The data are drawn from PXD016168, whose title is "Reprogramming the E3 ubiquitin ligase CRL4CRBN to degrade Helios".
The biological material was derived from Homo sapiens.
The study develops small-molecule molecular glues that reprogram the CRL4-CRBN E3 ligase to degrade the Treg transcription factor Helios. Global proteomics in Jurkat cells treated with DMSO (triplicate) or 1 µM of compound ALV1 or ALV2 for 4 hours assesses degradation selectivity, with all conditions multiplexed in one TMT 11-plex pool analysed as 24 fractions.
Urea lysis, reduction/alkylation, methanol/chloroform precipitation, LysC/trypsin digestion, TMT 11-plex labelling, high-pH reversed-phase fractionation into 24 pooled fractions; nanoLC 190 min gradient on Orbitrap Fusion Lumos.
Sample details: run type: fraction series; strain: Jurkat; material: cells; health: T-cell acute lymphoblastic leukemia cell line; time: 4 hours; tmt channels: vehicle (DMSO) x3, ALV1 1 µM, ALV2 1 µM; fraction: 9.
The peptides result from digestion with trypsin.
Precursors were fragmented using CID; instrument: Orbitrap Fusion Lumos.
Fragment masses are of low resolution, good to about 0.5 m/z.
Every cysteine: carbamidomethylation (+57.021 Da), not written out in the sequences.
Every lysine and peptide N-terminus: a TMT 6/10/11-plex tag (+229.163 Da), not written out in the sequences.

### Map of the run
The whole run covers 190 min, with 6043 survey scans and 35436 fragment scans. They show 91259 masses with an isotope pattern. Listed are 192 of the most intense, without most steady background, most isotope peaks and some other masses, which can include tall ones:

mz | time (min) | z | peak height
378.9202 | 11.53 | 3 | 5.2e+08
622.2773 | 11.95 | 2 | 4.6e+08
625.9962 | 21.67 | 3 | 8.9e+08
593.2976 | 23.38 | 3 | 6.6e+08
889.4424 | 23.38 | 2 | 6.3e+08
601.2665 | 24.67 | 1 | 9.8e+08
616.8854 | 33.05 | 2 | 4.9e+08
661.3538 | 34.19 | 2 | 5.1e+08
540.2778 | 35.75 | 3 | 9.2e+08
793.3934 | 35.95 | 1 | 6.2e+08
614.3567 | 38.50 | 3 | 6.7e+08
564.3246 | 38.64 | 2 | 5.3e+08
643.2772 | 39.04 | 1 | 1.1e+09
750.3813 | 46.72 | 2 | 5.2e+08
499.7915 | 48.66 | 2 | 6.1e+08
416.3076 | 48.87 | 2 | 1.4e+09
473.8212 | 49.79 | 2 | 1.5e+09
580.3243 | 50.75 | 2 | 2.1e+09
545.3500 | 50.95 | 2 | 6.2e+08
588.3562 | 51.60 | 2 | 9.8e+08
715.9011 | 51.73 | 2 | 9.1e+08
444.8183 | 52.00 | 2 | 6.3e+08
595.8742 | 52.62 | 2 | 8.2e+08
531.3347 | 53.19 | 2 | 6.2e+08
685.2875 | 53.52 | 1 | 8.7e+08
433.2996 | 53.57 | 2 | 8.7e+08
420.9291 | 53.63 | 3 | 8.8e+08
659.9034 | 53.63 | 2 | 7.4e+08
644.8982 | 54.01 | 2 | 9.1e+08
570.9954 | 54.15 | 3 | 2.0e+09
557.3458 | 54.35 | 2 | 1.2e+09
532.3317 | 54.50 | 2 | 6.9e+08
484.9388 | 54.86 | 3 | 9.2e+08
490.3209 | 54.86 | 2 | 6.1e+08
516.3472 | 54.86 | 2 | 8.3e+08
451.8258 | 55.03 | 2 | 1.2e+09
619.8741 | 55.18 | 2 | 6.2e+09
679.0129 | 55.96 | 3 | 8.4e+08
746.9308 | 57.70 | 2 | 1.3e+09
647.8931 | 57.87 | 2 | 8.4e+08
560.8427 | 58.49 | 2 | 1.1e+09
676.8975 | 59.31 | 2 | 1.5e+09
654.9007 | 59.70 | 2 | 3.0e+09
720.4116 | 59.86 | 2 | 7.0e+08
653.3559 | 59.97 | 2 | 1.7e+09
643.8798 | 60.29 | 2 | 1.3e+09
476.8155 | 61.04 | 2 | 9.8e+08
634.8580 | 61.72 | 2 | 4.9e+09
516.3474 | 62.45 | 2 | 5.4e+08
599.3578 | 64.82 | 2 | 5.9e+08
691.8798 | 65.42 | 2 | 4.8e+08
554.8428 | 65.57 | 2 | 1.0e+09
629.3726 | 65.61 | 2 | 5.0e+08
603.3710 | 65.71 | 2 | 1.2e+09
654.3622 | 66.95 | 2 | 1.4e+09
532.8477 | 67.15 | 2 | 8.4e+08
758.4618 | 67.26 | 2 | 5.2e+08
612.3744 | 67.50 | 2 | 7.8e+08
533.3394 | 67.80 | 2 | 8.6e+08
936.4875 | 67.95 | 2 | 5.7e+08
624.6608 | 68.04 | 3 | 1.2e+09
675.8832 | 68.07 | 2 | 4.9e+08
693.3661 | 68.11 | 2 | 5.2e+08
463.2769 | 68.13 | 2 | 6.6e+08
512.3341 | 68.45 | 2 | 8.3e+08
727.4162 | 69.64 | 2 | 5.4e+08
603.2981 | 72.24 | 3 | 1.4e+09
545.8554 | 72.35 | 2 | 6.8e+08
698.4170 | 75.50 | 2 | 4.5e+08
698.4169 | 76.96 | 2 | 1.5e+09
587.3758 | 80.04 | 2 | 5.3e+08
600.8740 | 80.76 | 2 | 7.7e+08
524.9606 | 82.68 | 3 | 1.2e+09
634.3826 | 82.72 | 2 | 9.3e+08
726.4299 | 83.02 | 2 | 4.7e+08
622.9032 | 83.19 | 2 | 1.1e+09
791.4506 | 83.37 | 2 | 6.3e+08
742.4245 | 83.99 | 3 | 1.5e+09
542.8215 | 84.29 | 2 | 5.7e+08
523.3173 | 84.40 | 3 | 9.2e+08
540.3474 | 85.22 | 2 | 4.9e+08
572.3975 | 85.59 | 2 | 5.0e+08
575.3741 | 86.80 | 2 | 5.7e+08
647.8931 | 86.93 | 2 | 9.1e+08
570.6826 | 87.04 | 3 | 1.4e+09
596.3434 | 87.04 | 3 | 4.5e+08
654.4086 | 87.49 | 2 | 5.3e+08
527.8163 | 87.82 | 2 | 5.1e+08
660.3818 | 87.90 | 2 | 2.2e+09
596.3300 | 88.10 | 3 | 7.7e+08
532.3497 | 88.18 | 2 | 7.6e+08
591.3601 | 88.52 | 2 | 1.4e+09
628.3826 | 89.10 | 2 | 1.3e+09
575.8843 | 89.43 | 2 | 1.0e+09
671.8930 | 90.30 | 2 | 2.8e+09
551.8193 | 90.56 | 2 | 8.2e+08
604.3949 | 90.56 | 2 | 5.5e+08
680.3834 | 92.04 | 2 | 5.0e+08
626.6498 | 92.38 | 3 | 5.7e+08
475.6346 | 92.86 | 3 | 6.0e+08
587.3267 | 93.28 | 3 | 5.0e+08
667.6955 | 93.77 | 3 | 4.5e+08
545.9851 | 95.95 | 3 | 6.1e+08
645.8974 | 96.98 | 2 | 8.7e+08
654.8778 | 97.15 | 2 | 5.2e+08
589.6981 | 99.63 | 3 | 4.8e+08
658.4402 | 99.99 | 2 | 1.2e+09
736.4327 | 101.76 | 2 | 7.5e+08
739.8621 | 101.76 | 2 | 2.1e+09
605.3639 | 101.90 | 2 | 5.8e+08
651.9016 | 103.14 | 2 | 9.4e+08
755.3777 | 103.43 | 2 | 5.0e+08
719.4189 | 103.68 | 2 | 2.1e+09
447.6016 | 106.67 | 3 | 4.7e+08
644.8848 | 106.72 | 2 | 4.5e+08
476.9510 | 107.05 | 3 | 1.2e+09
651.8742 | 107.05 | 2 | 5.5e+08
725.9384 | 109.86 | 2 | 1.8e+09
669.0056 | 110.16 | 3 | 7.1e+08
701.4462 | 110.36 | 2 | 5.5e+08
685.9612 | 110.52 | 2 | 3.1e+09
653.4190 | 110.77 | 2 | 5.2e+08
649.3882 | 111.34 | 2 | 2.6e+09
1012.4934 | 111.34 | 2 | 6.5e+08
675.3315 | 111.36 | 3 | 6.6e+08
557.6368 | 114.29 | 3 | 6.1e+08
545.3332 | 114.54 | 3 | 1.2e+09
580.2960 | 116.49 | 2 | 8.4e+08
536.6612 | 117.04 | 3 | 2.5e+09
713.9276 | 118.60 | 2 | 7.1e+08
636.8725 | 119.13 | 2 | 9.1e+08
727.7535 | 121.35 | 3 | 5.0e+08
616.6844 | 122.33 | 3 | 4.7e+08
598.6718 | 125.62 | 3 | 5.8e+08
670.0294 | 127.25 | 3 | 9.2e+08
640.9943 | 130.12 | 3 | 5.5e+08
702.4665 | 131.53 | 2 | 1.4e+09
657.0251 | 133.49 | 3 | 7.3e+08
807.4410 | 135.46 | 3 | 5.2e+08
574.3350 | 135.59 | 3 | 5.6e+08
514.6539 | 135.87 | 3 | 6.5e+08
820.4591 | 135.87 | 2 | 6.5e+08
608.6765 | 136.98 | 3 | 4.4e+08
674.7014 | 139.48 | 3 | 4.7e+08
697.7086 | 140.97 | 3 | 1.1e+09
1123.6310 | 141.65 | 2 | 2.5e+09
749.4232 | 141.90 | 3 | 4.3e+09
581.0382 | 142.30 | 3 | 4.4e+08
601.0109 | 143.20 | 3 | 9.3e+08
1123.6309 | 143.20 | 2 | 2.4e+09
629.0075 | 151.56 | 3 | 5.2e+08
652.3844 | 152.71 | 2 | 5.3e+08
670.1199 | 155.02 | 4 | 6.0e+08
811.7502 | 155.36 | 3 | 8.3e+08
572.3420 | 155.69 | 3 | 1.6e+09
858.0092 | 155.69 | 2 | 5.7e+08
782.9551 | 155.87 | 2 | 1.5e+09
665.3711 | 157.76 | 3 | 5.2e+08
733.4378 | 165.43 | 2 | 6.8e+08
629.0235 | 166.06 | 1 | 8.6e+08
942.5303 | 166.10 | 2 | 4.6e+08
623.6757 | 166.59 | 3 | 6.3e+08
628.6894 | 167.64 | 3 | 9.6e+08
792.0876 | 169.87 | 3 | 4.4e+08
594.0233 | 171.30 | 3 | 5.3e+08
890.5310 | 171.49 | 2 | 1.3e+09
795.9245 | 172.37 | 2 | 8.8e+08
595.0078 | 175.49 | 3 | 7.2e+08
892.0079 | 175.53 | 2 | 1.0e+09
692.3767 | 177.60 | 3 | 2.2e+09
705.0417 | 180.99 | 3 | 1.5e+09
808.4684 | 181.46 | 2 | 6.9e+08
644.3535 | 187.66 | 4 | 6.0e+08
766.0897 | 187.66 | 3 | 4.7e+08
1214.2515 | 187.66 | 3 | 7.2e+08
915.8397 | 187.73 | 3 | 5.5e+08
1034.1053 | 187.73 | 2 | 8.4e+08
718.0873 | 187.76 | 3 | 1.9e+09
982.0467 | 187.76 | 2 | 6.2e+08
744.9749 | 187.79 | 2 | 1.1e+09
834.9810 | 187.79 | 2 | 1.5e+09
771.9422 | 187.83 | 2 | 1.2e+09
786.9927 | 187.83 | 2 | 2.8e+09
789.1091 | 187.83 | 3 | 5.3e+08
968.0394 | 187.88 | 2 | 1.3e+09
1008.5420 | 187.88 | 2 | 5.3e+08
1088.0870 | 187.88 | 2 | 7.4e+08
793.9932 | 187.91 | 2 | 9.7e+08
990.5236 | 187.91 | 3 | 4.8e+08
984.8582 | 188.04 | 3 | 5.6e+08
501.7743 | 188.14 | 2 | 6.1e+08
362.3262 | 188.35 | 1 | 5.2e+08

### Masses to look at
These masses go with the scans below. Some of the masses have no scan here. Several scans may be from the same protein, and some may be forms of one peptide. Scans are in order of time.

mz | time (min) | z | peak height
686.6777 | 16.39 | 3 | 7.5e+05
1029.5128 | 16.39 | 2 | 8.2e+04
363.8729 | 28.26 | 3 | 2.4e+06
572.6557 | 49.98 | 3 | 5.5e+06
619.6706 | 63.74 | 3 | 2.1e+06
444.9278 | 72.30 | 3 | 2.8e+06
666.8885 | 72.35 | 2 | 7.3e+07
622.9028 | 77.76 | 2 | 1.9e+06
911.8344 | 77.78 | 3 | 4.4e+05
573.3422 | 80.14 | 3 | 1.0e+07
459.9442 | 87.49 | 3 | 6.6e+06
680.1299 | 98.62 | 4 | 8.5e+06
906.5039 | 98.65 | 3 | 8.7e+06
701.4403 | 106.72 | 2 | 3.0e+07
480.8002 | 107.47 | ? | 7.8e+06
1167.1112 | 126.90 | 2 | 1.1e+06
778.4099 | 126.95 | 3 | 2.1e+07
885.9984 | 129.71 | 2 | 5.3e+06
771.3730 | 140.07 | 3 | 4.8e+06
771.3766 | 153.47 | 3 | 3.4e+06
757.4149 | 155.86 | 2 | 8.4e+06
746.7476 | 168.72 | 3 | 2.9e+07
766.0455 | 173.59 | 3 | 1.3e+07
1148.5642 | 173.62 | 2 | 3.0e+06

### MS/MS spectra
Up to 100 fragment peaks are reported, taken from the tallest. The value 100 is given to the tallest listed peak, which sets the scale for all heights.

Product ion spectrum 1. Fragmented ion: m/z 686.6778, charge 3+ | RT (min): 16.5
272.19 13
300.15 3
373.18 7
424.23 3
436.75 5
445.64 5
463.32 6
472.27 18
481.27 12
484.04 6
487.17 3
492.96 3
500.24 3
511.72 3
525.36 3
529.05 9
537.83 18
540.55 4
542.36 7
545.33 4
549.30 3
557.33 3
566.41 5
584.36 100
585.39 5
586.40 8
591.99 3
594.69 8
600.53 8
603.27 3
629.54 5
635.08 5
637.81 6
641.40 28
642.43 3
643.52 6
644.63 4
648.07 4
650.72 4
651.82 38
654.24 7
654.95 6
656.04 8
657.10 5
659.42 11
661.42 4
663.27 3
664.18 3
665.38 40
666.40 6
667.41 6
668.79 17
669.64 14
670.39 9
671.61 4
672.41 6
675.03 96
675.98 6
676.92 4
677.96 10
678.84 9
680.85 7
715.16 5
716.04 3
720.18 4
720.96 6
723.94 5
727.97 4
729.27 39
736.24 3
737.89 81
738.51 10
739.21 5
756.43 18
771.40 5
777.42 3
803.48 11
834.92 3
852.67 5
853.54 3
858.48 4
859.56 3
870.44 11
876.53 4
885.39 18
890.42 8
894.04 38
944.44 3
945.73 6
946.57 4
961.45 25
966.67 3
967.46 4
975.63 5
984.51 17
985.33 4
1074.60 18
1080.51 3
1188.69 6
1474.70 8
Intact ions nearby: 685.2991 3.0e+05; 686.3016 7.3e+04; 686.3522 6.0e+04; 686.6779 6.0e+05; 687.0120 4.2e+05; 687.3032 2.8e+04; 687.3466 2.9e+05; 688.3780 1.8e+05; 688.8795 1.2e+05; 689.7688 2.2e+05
Suggested sequence: NSNSGNSALNNATPNTPR - 0.99
From: Myocardin-related transcription factor B (MRTFB, Q9ULH7)
Peak identities: 272.19 is y2, 373.18 is y3, 584.36 is y5, 756.43 is y7, 870.44 is y8, 984.51 is y9, 492.96 is y9 2+, 549.30 is y10 2+, 545.33 is b3, 803.48 is b6, 890.42 is b7, 961.45 is b8, 481.27 is b8 2+, 1074.60 is b9, 537.83 is b9 2+, 1188.69 is b10, 651.82 is b11 2+, 1474.70 is b13, 737.89 is b13 2+, 894.04 is b16 2+, 944.44 is b8-NH3, 529.05 is b9-H2O 2+, 729.27 is b13-H2O 2+, 585.39 is y5 isotope, 985.33 is y9 isotope

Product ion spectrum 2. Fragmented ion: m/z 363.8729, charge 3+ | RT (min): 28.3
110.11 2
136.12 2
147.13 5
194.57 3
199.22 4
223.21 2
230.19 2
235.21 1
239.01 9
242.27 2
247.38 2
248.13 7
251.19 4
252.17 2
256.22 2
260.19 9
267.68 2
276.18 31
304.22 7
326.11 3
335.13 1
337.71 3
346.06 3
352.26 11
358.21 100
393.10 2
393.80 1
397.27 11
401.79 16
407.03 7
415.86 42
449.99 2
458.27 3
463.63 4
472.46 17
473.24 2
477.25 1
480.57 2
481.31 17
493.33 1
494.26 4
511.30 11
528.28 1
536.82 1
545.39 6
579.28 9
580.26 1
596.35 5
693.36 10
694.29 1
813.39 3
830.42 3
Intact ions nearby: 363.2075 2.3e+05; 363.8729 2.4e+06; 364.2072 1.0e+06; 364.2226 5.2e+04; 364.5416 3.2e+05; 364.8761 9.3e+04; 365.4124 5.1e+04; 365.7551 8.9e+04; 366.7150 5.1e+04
Suggested sequence: none found

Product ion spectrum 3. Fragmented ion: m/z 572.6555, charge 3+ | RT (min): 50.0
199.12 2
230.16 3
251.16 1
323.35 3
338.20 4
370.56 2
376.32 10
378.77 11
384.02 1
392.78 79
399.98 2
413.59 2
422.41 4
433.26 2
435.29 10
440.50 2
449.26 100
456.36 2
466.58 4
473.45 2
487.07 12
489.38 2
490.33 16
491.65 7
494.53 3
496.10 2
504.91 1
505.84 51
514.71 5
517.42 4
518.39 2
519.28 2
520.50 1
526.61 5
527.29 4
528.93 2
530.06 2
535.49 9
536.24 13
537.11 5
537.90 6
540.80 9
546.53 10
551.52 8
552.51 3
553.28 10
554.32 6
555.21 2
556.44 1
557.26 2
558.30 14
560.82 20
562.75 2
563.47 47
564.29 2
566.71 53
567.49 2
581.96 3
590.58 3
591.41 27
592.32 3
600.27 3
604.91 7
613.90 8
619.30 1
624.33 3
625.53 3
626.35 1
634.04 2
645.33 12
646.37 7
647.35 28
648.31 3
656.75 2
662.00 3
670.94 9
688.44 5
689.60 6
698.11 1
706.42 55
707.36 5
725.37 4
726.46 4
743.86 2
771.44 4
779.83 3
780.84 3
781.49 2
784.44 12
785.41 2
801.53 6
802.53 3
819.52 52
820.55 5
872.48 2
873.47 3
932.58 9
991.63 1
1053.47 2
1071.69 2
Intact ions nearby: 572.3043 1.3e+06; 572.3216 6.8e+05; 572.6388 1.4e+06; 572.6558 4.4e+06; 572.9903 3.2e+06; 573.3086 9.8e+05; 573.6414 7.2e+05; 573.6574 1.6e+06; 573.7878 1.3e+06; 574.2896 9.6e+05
Suggested sequence: SMAQHLIDTNK - 0.99
From: Dedicator of cytokinesis protein 10 (DOCK10, Q96BY6)
Peak identities: 376.32 is y1, 490.33 is y2, 591.41 is y3, 706.42 is y4, 819.52 is y5, 932.58 is y6, 535.49 is y7 2+, 647.35 is b4, 784.44 is b5, 392.78 is b5 2+, 449.26 is b6 2+, 505.84 is b7 2+, 563.47 is b8 2+, 613.90 is b9 2+, 670.94 is b10 2+, 688.44 is y4-H2O, 801.53 is y5-H2O, 566.71 is precursor-H2O 3+, 592.32 is y3 isotope, 648.31 is b4 isotope, 707.36 is y4 isotope, 785.41 is b5 isotope, 802.53 is y5-H2O isotope, 820.55 is y5 isotope

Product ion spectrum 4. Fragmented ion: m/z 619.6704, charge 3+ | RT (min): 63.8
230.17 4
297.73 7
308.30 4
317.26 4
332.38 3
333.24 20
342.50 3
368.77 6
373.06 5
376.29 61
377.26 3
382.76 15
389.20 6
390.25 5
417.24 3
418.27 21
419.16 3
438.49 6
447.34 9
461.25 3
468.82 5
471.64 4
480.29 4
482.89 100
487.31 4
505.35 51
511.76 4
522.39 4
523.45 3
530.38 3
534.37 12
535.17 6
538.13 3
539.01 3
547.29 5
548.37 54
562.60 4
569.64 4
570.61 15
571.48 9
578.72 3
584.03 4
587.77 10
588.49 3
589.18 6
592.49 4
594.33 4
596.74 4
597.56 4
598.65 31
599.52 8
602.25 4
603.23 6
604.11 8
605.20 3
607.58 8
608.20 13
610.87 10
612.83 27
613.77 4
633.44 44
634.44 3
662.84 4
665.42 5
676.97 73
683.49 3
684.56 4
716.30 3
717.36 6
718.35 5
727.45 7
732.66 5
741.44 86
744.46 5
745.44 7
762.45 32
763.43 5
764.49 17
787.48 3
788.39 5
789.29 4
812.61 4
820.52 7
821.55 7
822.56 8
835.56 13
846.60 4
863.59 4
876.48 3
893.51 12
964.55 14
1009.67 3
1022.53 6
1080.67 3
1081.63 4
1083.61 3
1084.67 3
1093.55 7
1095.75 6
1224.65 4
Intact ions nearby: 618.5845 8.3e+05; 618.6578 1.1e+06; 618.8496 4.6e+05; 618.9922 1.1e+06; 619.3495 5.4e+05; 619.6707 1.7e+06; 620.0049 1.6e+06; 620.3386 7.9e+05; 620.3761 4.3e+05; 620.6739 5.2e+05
Suggested sequence: LHNAVAEMEQEK - 0.99
From: Centrosomal protein of 112 kDa (CEP112, Q8N8E3)
Peak identities: 376.29 is y1, 505.35 is y2, 633.44 is y3, 762.45 is y4, 893.51 is y5, 447.34 is y5 2+, 1022.53 is y6, 511.76 is y6 2+, 1093.55 is y7, 547.29 is y7 2+, 480.29 is b2, 594.33 is b3, 665.42 is b4, 333.24 is b4 2+, 764.49 is b5, 382.76 is b5 2+, 835.56 is b6, 418.27 is b6 2+, 964.55 is b7, 482.89 is b7 2+, 548.37 is b8 2+, 1224.65 is b9, 612.83 is b9 2+, 676.97 is b10 2+, 741.44 is b11 2+, 487.31 is y2-H2O, 744.46 is y4-H2O, 745.44 is y4-NH3, 876.48 is y5-NH3, 587.77 is y8-H2O 2+, 604.11 is b9-H2O 2+, 377.26 is y1 isotope, 634.44 is y3 isotope, 763.43 is y4 isotope

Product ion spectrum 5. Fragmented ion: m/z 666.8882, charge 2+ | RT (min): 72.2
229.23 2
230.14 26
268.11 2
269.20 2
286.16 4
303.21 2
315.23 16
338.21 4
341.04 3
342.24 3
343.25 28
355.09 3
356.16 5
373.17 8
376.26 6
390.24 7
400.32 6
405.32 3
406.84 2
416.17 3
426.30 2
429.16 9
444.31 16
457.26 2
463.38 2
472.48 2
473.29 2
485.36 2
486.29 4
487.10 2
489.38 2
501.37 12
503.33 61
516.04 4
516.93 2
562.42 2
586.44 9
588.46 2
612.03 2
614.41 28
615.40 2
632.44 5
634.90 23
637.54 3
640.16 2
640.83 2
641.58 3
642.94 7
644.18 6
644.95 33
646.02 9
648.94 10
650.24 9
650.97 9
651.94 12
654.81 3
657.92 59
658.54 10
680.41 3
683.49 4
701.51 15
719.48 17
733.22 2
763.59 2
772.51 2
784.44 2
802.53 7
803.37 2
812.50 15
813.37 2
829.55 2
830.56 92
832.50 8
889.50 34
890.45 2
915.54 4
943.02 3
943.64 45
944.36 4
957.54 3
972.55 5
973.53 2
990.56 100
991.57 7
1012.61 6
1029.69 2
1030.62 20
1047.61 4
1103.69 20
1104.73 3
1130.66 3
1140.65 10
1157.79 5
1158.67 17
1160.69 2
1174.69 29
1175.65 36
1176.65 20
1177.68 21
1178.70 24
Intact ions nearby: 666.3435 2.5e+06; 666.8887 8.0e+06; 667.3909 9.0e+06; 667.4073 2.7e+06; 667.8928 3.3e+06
Suggested sequence: LTGLSEISQR - 0.99
From: Dedicator of cytokinesis protein 10 (DOCK10, Q96BY6)
Peak identities: 303.21 is y2, 390.24 is y3, 503.33 is y4, 632.44 is y5, 719.48 is y6, 832.50 is y7, 889.50 is y8, 990.56 is y9, 343.25 is b1, 444.31 is b2, 501.37 is b3, 614.41 is b4, 701.51 is b5, 830.56 is b6, 943.64 is b7, 1030.62 is b8, 1158.67 is b9, 286.16 is y2-NH3, 373.17 is y3-NH3, 485.36 is y4-H2O, 486.29 is y4-NH3, 972.55 is y9-H2O, 426.30 is b2-H2O, 683.49 is b5-H2O, 812.50 is b6-H2O, 1012.61 is b8-H2O, 1140.65 is b9-H2O, 315.23 is a1, 473.29 is a3, 586.44 is a4, 802.53 is a6, 1130.66 is a9, 657.92 is precursor-H2O 2+, 487.10 is y4-NH3 isotope, 813.37 is b6-H2O isotope, 890.45 is y8 isotope, 991.57 is y9 isotope

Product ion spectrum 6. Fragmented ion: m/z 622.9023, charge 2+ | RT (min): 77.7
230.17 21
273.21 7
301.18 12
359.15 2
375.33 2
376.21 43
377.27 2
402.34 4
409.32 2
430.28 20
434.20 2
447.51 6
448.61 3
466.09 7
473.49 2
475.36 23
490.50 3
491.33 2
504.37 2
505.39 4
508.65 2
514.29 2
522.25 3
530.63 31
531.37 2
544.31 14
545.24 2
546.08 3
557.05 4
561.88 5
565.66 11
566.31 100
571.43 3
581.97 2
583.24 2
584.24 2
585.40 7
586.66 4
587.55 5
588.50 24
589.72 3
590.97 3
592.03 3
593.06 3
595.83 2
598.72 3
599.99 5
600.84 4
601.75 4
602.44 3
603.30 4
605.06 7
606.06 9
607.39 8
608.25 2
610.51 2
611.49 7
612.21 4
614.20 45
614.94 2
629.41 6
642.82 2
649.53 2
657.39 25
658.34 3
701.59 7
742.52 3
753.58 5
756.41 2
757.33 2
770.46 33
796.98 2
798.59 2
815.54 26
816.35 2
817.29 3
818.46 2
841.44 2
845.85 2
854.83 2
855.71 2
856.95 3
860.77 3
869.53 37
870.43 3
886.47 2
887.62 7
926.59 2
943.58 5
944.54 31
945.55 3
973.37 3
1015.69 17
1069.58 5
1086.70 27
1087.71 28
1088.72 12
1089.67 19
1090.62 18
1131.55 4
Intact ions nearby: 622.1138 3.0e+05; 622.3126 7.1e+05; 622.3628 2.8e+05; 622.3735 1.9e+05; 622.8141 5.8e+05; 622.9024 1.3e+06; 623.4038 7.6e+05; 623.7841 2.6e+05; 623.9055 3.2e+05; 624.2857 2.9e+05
Suggested sequence: AENLLVK - 0.99
From: Dedicator of cytokinesis protein 10 (DOCK10, Q96BY6)
Peak identities: 376.21 is y1, 475.36 is y2, 588.50 is y3, 701.59 is y4, 815.54 is y5, 944.54 is y6, 301.18 is b1, 430.28 is b2, 544.31 is b3, 657.39 is b4, 770.46 is b5, 869.53 is b6, 571.43 is y3-NH3, 926.59 is y6-H2O, 273.21 is a1, 402.34 is a2, 629.41 is a4, 742.52 is a5, 614.20 is precursor-H2O 2+, 377.27 is y1 isotope, 545.24 is b3 isotope, 658.34 is b4 isotope, 816.35 is y5 isotope, 870.43 is b6 isotope, 945.55 is y6 isotope

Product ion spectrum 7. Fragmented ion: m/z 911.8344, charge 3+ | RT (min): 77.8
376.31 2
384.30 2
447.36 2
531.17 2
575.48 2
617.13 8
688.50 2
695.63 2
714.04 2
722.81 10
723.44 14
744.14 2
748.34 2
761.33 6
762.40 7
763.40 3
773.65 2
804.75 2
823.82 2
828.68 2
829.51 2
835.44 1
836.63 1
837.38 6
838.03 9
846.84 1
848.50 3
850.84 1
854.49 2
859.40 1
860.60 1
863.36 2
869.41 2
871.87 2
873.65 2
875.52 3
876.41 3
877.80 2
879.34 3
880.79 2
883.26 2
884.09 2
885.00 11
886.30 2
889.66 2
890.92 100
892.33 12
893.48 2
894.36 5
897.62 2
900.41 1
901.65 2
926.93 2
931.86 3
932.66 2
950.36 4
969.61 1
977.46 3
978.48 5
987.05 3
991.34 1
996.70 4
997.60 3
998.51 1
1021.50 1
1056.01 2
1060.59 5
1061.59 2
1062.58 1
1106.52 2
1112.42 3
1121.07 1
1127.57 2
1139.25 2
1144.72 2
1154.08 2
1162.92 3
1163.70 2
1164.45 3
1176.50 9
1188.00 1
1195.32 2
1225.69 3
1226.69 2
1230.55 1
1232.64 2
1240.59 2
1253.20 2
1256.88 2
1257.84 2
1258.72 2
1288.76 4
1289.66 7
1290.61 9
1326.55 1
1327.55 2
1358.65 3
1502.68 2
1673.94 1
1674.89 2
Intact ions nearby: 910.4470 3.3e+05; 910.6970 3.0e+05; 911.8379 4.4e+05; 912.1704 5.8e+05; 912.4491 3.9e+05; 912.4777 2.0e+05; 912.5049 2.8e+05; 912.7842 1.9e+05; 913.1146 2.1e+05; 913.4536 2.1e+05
Suggested sequence: DLCSGLKPDTQPQM(+15.99)IQAK - 0.99
From: Ribonuclease P protein subunit p29 (POP4, O95707)
Peak identities: 447.36 is y2, 688.50 is y4, 1060.59 is y7, 1289.66 is y9, 762.40 is b5, 875.52 is b6, 1232.64 is b7, 722.81 is b9 2+, 837.38 is b11 2+, 950.36 is b13 2+, 763.40 is b5 isotope, 1061.59 is y7 isotope

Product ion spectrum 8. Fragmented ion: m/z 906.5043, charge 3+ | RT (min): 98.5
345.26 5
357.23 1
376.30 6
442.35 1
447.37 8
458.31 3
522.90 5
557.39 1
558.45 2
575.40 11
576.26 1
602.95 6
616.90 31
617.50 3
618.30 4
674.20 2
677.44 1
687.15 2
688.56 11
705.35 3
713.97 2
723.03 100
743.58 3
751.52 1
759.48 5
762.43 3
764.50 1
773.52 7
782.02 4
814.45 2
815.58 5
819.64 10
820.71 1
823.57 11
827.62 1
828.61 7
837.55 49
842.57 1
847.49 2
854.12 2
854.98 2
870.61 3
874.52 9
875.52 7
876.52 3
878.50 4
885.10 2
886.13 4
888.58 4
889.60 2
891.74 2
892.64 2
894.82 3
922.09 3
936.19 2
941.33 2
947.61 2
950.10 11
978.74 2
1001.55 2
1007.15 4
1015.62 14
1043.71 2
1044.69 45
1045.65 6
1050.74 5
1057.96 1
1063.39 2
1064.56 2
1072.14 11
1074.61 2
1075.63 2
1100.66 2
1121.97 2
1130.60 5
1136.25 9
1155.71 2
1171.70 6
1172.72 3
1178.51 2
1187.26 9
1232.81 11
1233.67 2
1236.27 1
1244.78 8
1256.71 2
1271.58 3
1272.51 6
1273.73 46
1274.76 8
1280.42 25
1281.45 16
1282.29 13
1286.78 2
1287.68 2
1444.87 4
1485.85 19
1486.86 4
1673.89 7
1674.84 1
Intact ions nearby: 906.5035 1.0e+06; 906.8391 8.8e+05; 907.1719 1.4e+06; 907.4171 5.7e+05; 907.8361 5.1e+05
Against scan 7, the neutral mass is about 15.99 Da lighter. The peaks in common include scan 7's b5, b7, b9 2+, b11 2+, b13 2+, y2 and y4. Moved by the same mass: that scan's y7 to 1044.69, y9 to 1273.73.
Suggested sequence: DLCSGLKPDTQPQMIQAK - 0.99
From: Ribonuclease P protein subunit p29 (POP4, O95707)
Peak identities: 376.30 is y1, 447.37 is y2, 575.40 is y3, 688.56 is y4, 819.64 is y5, 947.61 is y6, 1044.69 is y7, 522.90 is y7 2+, 1273.73 is y9, 1485.85 is y11, 743.58 is y11 2+, 922.09 is y12 2+, 1050.74 is y15 2+, 1130.60 is y16 2+, 1187.26 is y17 2+, 345.26 is b1, 458.31 is b2, 618.30 is b3, 705.35 is b4, 762.43 is b5, 1232.81 is b7, 616.90 is b7 2+, 1444.87 is b9, 723.03 is b9 2+, 773.52 is b10 2+, 1673.89 is b11, 837.55 is b11 2+, 886.13 is b12 2+, 950.10 is b13 2+, 1015.62 is b14 2+, 1072.14 is b15 2+, 1136.25 is b16 2+, 1171.70 is b17 2+, 558.45 is y3-NH3, 1155.71 is y8-NH3, 1256.71 is y9-NH3, 847.49 is a6, 576.26 is y3 isotope, 820.71 is y5 isotope, 1045.65 is y7 isotope, 1233.67 is b7 isotope, 1274.76 is y9 isotope, 1486.86 is y11 isotope, 1674.84 is b11 isotope

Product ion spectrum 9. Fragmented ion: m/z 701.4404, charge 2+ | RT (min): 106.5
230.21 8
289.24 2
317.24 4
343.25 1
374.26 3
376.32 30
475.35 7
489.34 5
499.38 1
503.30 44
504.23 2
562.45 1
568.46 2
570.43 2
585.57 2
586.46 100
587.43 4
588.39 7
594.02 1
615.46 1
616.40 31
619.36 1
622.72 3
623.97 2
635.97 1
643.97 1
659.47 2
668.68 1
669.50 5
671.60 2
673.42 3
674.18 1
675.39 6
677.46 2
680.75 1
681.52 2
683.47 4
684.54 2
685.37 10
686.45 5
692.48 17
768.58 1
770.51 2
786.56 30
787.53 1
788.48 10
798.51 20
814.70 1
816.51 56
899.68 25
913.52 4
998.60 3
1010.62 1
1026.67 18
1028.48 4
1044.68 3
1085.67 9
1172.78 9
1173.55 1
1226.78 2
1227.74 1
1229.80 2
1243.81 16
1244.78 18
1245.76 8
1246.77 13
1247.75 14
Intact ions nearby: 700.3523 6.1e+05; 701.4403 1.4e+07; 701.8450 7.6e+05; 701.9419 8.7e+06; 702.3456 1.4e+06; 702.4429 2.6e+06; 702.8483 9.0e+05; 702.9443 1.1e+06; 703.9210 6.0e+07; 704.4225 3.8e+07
Suggested sequence: SGEISLPIK - 0.99
From: Myocardin-related transcription factor B (MRTFB, Q9ULH7)
Peak identities: 376.32 is y1, 489.34 is y2, 586.46 is y3, 786.56 is y5, 899.68 is y6, 1085.67 is y8, 317.24 is b1, 374.26 is b2, 503.30 is b3, 616.40 is b4, 816.51 is b6, 913.52 is b7, 1026.67 is b8, 685.37 is b5-H2O, 798.51 is b6-H2O, 475.35 is a3, 588.39 is a4, 675.39 is a5, 788.48 is a6, 998.60 is a8, 692.48 is precursor-H2O 2+, 504.23 is b3 isotope, 587.43 is y3 isotope, 686.45 is b5-H2O isotope, 787.53 is y5 isotope

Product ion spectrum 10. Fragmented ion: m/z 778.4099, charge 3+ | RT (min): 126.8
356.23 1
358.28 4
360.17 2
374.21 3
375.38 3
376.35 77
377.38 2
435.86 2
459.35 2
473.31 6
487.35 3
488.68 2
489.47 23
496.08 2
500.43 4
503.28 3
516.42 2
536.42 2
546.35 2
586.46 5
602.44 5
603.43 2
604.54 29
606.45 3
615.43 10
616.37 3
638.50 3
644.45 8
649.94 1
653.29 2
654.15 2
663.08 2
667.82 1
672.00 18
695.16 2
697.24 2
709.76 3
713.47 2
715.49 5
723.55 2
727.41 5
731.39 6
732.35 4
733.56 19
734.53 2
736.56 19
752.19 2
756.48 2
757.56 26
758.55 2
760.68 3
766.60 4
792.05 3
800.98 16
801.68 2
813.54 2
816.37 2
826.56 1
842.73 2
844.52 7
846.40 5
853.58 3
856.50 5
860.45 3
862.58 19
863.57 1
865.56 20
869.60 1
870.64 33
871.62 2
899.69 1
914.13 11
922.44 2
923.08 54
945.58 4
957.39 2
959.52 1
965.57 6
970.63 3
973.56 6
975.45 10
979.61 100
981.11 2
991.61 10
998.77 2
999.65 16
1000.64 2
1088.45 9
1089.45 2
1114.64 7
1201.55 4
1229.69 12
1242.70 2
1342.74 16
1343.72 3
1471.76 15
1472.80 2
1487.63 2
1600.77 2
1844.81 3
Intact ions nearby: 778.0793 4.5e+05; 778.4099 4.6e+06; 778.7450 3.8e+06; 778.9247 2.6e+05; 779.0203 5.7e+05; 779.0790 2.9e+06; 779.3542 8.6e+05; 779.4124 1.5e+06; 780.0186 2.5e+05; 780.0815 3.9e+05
Suggested sequence: QTGQIIEDDLEEEDIK - 0.99
From: Coiled-coil domain-containing protein 82 (CCDC82, Q8N4S0)
Peak identities: 376.35 is y1, 489.47 is y2, 604.54 is y3, 733.56 is y4, 862.58 is y5, 991.61 is y6, 358.28 is b1, 459.35 is b2, 516.42 is b3, 644.45 is b4, 757.56 is b5, 870.64 is b6, 999.65 is b7, 1114.64 is b8, 1229.69 is b9, 615.43 is b9 2+, 1342.74 is b10, 672.00 is b10 2+, 1471.76 is b11, 736.56 is b11 2+, 1600.77 is b12, 800.98 is b12 2+, 865.56 is b13 2+, 1844.81 is b14, 923.08 is b14 2+, 979.61 is b15 2+, 586.46 is y3-H2O, 715.49 is y4-H2O, 844.52 is y5-H2O, 973.56 is y6-H2O, 853.58 is b6-NH3, 606.45 is b9-H2O 2+, 663.08 is b10-H2O 2+, 792.05 is b12-H2O 2+, 856.50 is b13-H2O 2+, 914.13 is b14-H2O 2+, 970.63 is b15-H2O 2+, 377.38 is y1 isotope, 734.53 is y4 isotope, 758.55 is b5 isotope, 863.57 is y5 isotope, 871.62 is b6 isotope, 1000.64 is b7 isotope, 1343.72 is b10 isotope, 1472.80 is b11 isotope

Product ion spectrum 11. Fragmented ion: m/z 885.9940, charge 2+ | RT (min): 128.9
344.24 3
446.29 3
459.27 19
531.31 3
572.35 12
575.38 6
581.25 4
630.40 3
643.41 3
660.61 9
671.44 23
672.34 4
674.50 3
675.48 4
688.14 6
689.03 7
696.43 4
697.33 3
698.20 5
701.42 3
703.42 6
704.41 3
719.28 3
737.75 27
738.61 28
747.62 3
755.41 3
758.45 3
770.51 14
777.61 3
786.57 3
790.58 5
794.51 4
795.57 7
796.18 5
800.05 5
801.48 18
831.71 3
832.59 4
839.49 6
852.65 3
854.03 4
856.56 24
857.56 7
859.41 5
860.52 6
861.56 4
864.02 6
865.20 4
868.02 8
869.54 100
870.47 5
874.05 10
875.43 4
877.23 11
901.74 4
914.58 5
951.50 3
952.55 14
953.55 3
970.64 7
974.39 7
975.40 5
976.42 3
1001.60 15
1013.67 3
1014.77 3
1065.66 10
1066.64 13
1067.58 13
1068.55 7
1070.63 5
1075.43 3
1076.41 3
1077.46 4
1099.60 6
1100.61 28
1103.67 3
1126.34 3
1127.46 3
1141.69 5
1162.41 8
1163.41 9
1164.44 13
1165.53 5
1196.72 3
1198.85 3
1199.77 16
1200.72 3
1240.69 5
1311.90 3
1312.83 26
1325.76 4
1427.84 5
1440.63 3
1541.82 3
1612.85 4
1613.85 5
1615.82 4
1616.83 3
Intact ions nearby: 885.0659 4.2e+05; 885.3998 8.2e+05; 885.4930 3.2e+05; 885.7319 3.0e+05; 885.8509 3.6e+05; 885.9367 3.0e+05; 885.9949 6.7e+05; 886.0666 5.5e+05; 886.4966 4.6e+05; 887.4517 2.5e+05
Suggested sequence: NDLVVSLPEEVTAR - 0.99
From: Transcription regulator protein BACH2 (BACH2, Q9BYV9)
Peak identities: 446.29 is y4, 575.38 is y5, 704.41 is y6, 801.48 is y7, 914.58 is y8, 1001.60 is y9, 1100.61 is y10, 1199.77 is y11, 1312.83 is y12, 1427.84 is y13, 344.24 is b1, 459.27 is b2, 572.35 is b3, 671.44 is b4, 770.51 is b5, 857.56 is b6, 970.64 is b7, 1067.58 is b8, 1196.72 is b9, 1325.76 is b10, 839.49 is b6-H2O, 952.55 is b7-H2O, 643.41 is a4, 877.23 is precursor-H2O 2+, 672.34 is b4 isotope, 1068.55 is b8 isotope, 1200.72 is y11 isotope

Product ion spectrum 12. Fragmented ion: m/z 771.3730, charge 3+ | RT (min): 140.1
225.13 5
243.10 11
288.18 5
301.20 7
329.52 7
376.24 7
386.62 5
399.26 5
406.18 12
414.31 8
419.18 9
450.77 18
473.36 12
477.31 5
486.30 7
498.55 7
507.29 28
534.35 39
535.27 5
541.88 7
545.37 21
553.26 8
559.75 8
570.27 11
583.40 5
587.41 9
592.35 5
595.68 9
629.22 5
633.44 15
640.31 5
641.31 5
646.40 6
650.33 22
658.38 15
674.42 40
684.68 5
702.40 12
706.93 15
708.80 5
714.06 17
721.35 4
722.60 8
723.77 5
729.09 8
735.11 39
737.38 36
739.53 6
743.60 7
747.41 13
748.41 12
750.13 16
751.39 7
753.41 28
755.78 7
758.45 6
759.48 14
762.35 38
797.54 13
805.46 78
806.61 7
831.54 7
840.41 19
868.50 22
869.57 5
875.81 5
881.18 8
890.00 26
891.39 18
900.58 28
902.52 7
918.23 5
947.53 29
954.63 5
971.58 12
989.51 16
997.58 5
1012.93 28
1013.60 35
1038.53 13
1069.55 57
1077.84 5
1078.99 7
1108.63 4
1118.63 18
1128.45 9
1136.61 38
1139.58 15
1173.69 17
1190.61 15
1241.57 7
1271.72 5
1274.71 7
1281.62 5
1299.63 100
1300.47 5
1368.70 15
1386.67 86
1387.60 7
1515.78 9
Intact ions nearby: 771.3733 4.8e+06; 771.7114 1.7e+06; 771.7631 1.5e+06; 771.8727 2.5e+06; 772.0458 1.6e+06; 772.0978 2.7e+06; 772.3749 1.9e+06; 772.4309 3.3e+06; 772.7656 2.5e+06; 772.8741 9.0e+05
Suggested sequence: VSELNQLCTM(+15.99)EEVDMIR - 0.99
From: Dedicator of cytokinesis protein 10 (DOCK10, Q96BY6)
Peak identities: 288.18 is y2, 419.18 is y3, 534.35 is y4, 633.44 is y5, 762.35 is y6, 891.39 is y7, 1038.53 is y8, 1139.58 is y9, 570.27 is y9 2+, 1299.63 is y10, 650.33 is y10 2+, 706.93 is y11 2+, 545.37 is b3, 658.38 is b4, 900.58 is b6, 450.77 is b6 2+, 1013.60 is b7, 1173.69 is b8, 587.41 is b8 2+, 1274.71 is b9, 840.41 is b12 2+, 890.00 is b13 2+, 947.53 is b14 2+, 1012.93 is b15 2+, 1069.55 is b16 2+, 1281.62 is y10-H2O, 702.40 is b10-H2O 2+, 831.54 is b12-H2O 2+, 535.27 is y4 isotope, 1300.47 is y10 isotope

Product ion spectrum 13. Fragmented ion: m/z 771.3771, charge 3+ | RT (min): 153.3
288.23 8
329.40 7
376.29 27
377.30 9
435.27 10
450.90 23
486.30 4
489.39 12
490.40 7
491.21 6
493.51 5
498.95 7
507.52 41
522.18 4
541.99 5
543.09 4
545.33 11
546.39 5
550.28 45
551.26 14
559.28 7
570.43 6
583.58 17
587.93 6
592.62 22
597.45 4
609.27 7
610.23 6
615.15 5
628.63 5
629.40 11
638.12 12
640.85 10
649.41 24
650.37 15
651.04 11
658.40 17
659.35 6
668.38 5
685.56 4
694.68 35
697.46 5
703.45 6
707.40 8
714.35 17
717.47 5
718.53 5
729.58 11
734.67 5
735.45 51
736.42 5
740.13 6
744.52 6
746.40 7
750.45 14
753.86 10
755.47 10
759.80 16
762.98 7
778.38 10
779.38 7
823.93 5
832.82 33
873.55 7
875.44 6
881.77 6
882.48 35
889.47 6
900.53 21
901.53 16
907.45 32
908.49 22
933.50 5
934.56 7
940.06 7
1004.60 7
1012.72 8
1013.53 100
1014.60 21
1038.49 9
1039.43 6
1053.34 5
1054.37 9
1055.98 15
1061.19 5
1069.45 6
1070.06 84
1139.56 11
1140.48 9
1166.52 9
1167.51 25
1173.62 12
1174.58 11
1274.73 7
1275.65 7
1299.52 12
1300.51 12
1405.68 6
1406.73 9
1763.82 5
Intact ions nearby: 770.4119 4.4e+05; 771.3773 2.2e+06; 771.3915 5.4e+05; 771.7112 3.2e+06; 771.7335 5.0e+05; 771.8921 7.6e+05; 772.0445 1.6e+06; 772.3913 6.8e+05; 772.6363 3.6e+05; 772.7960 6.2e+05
Same precursor as scan 12, but 13 min later. A modification may sit on another residue here, which would move the fragments between the two sites. Shared peaks include that scan's b8, b9, b16 2+, y2, y8, y9, y9 2+ and y10.
Suggested sequence: VSELNQLCTMEEVDM(+15.99)IR - 0.99
From: Dedicator of cytokinesis protein 10 (DOCK10, Q96BY6)
Peak identities: 288.23 is y2, 435.27 is y3, 550.28 is y4, 649.41 is y5, 778.38 is y6, 907.45 is y7, 1038.49 is y8, 1139.56 is y9, 570.43 is y9 2+, 1299.52 is y10, 329.40 is b1, 545.33 is b3, 658.40 is b4, 900.53 is b6, 450.90 is b6 2+, 507.52 is b7 2+, 1173.62 is b8, 1274.73 is b9, 638.12 is b9 2+, 1405.68 is b10, 703.45 is b10 2+, 832.82 is b12 2+, 1069.45 is b16 2+, 889.47 is y7-H2O, 875.44 is y14-H2O 2+, 755.47 is b5-NH3, 694.68 is b10-H2O 2+, 546.39 is b3 isotope, 551.26 is y4 isotope, 659.35 is b4 isotope, 901.53 is b6 isotope, 908.49 is y7 isotope, 1039.43 is y8 isotope, 1140.48 is y9 isotope, 1275.65 is b9 isotope, 1300.51 is y10 isotope

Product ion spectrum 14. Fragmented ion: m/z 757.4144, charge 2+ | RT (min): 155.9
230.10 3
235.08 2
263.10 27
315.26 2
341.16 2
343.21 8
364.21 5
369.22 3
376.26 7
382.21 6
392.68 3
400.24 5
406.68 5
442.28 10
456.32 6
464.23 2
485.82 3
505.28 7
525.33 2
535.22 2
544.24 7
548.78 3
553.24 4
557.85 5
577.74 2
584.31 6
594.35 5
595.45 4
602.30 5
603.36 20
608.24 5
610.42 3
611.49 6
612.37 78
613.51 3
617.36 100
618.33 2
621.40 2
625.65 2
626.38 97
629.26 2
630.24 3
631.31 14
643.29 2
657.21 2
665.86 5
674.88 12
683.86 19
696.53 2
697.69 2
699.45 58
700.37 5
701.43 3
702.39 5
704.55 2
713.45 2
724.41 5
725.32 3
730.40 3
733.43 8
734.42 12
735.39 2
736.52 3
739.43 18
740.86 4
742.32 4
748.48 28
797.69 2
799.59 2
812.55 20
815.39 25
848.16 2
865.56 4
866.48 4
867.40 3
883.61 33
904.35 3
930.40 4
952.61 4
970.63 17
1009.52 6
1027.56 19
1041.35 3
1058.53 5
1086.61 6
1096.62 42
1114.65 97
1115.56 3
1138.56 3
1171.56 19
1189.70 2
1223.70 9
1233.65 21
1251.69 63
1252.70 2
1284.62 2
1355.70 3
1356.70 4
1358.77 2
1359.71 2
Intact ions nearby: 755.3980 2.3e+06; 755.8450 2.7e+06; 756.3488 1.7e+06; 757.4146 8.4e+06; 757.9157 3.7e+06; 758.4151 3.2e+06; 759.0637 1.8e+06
Suggested sequence: ILQDIASGSHPF - 0.99
From: NADH-ubiquinone oxidoreductase 75 kDa subunit, mitochondrial (NDUFS1, P28331)
Peak identities: 263.10 is y2, 400.24 is y3, 544.24 is y5, 631.31 is y6, 702.39 is y7, 815.39 is y8, 930.40 is y9, 1058.53 is y10, 1171.56 is y11, 343.21 is b1, 456.32 is b2, 584.31 is b3, 699.45 is b4, 812.55 is b5, 883.61 is b6, 970.63 is b7, 1027.56 is b8, 1114.65 is b9, 1251.69 is b10, 626.38 is b10 2+, 674.88 is b11 2+, 382.21 is y3-H2O, 865.56 is b6-H2O, 866.48 is b6-NH3, 952.61 is b7-H2O, 1009.52 is b8-H2O, 1096.62 is b9-H2O, 1233.65 is b10-H2O, 617.36 is b10-H2O 2+, 315.26 is a1, 1086.61 is a9, 1223.70 is a10, 748.48 is precursor-H2O 2+, 700.37 is b4 isotope, 1115.56 is b9 isotope, 1252.70 is b10 isotope

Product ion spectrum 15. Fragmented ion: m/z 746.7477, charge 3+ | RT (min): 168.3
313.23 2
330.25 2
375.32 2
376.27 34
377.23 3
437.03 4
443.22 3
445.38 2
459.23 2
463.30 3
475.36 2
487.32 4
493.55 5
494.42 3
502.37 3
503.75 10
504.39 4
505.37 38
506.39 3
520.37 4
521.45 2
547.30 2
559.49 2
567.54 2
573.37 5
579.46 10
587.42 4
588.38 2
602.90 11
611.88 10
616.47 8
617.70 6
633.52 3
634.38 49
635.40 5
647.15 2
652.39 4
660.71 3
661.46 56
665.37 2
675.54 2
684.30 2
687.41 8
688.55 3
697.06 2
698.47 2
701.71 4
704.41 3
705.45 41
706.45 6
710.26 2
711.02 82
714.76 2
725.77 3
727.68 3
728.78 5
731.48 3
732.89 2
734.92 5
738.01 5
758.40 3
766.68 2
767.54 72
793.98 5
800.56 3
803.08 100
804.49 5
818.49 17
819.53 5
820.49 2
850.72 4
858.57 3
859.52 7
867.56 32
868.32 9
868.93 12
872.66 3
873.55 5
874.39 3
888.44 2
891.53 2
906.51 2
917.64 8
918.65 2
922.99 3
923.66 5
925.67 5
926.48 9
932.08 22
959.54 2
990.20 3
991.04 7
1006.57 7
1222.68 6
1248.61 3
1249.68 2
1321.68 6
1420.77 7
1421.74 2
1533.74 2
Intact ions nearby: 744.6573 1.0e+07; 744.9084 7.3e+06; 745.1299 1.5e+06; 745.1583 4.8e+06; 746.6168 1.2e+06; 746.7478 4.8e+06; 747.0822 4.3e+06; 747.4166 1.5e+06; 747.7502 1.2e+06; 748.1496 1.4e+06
Suggested sequence: ETLGTGAFSEVVLAEEK - 0.99
From: Calcium/calmodulin-dependent protein kinase type 1D (CAMK1D, Q8IU85)
Peak identities: 376.27 is y1, 505.37 is y2, 634.38 is y3, 705.45 is y4, 818.49 is y5, 917.64 is y6, 731.48 is b5, 859.52 is b7, 1006.57 is b8, 503.75 is b8 2+, 547.30 is b9 2+, 1222.68 is b10, 611.88 is b10 2+, 1321.68 is b11, 661.46 is b11 2+, 1420.77 is b12, 711.02 is b12 2+, 767.54 is b13 2+, 803.08 is b14 2+, 867.56 is b15 2+, 487.32 is y2-H2O, 616.47 is y3-H2O, 687.41 is y4-H2O, 800.56 is y5-H2O, 602.90 is b10-H2O 2+, 377.23 is y1 isotope, 506.39 is y2 isotope, 635.40 is y3 isotope, 688.55 is y4-H2O isotope, 706.45 is y4 isotope, 819.53 is y5 isotope, 918.65 is y6 isotope, 1421.74 is b12 isotope

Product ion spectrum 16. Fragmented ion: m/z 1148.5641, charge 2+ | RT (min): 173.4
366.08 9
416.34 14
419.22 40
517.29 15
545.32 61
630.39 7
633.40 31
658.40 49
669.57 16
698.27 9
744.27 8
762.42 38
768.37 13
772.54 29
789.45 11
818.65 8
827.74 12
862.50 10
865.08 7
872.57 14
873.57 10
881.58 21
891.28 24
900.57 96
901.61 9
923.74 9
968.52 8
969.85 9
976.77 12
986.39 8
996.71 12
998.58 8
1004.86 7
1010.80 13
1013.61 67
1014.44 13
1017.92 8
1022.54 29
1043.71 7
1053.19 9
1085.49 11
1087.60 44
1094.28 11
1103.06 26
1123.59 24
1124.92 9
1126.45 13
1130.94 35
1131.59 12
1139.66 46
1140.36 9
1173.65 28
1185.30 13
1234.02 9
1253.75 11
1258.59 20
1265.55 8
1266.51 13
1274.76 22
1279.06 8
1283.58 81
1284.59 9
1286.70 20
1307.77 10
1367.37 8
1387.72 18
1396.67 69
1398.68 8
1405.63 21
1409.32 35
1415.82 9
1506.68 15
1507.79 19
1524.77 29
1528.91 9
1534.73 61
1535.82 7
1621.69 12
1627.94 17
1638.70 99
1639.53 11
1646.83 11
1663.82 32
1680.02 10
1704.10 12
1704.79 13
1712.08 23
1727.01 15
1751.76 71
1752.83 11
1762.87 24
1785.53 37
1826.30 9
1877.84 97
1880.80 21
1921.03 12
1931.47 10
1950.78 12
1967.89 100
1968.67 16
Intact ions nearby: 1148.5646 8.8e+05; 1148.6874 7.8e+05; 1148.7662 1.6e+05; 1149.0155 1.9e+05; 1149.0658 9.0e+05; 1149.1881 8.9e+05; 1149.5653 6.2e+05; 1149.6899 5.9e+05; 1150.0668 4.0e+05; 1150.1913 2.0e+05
Compared with scan 12, this peptide measures about 15.98 Da lighter. The peaks in common include scan 12's b4, b6, b7, b8, b9, y3, y5 and y6. Moved by the same mass: scan 12's y8 to 1022.54, y9 to 1123.59, y10 to 1283.58.
Suggested sequence: VSELNQLCTMEEVDMIR - 0.99
From: Dedicator of cytokinesis protein 10 (DOCK10, Q96BY6)
Peak identities: 419.22 is y3, 633.40 is y5, 762.42 is y6, 1022.54 is y8, 1123.59 is y9, 1283.58 is y10, 1396.67 is y11, 1524.77 is y12, 1638.70 is y13, 1751.76 is y14, 1880.80 is y15, 1967.89 is y16, 416.34 is b2, 545.32 is b3, 658.40 is b4, 772.54 is b5, 900.57 is b6, 1013.61 is b7, 1173.65 is b8, 1274.76 is b9, 1405.63 is b10, 1534.73 is b11, 1663.82 is b12, 1762.87 is b13, 1877.84 is b14, 1265.55 is y10-H2O, 1266.51 is y10-NH3, 1506.68 is y12-H2O, 1621.69 is y13-NH3, 1387.72 is b10-H2O, 1646.83 is b12-NH3, 630.39 is a4, 872.57 is a6, 517.29 is y4-NH3 or a3, 1139.66 is precursor-H2O 2+, 901.61 is b6 isotope, 1014.44 is b7 isotope, 1284.59 is y10 isotope, 1535.82 is b11 isotope, 1639.53 is y13 isotope, 1752.83 is y14 isotope

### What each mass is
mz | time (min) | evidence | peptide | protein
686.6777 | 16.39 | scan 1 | NSNSGNSALNNATPNTPR | MRTFB
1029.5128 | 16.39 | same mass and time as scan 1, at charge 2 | NSNSGNSALNNATPNTPR | MRTFB
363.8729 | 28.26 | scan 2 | unlabelled | -
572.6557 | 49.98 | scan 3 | SMAQHLIDTNK | DOCK10
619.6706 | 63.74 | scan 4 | LHNAVAEMEQEK | CEP112
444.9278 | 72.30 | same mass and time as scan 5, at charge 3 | LTGLSEISQR | DOCK10
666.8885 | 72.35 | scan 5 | LTGLSEISQR | DOCK10
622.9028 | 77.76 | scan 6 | AENLLVK | DOCK10
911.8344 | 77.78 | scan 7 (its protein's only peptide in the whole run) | DLCSGLKPDTQPQM(+15.99)IQAK | POP4 (rests on one peptide)
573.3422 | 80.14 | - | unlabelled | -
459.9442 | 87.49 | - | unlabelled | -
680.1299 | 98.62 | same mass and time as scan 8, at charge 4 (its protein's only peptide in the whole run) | DLCSGLKPDTQPQMIQAK | POP4 (rests on one peptide)
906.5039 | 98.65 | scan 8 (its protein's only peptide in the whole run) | DLCSGLKPDTQPQMIQAK | POP4 (rests on one peptide)
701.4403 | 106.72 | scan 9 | SGEISLPIK | MRTFB
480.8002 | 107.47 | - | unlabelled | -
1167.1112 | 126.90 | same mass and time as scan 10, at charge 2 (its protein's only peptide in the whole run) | QTGQIIEDDLEEEDIK | CCDC82 (rests on one peptide)
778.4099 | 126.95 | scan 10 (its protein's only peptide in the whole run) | QTGQIIEDDLEEEDIK | CCDC82 (rests on one peptide)
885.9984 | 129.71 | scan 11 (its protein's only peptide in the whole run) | NDLVVSLPEEVTAR | BACH2 (rests on one peptide)
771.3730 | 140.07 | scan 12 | VSELNQLCTM(+15.99)EEVDMIR | DOCK10
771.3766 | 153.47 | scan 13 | VSELNQLCTMEEVDM(+15.99)IR | DOCK10
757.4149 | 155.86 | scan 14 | ILQDIASGSHPF | NDUFS1
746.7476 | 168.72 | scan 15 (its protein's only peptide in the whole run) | ETLGTGAFSEVVLAEEK | CAMK1D (rests on one peptide)
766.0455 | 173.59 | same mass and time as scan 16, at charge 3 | VSELNQLCTMEEVDMIR | DOCK10
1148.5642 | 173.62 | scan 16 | VSELNQLCTMEEVDMIR | DOCK10

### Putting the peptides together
- Scans 1 and 9: 2 peptides of Myocardin-related transcription factor B (MRTFB, Q9ULH7). These scans cover residues 355-372 and 909-917 of its 1088 residues.
- Scans 3, 5, 6, 12, 13 and 16: 4 peptides of Dedicator of cytokinesis protein 10 (DOCK10, Q96BY6). These scans cover residues 104-110, 1000-1010, 1903-1912 and 2040-2056 of its 2186 residues.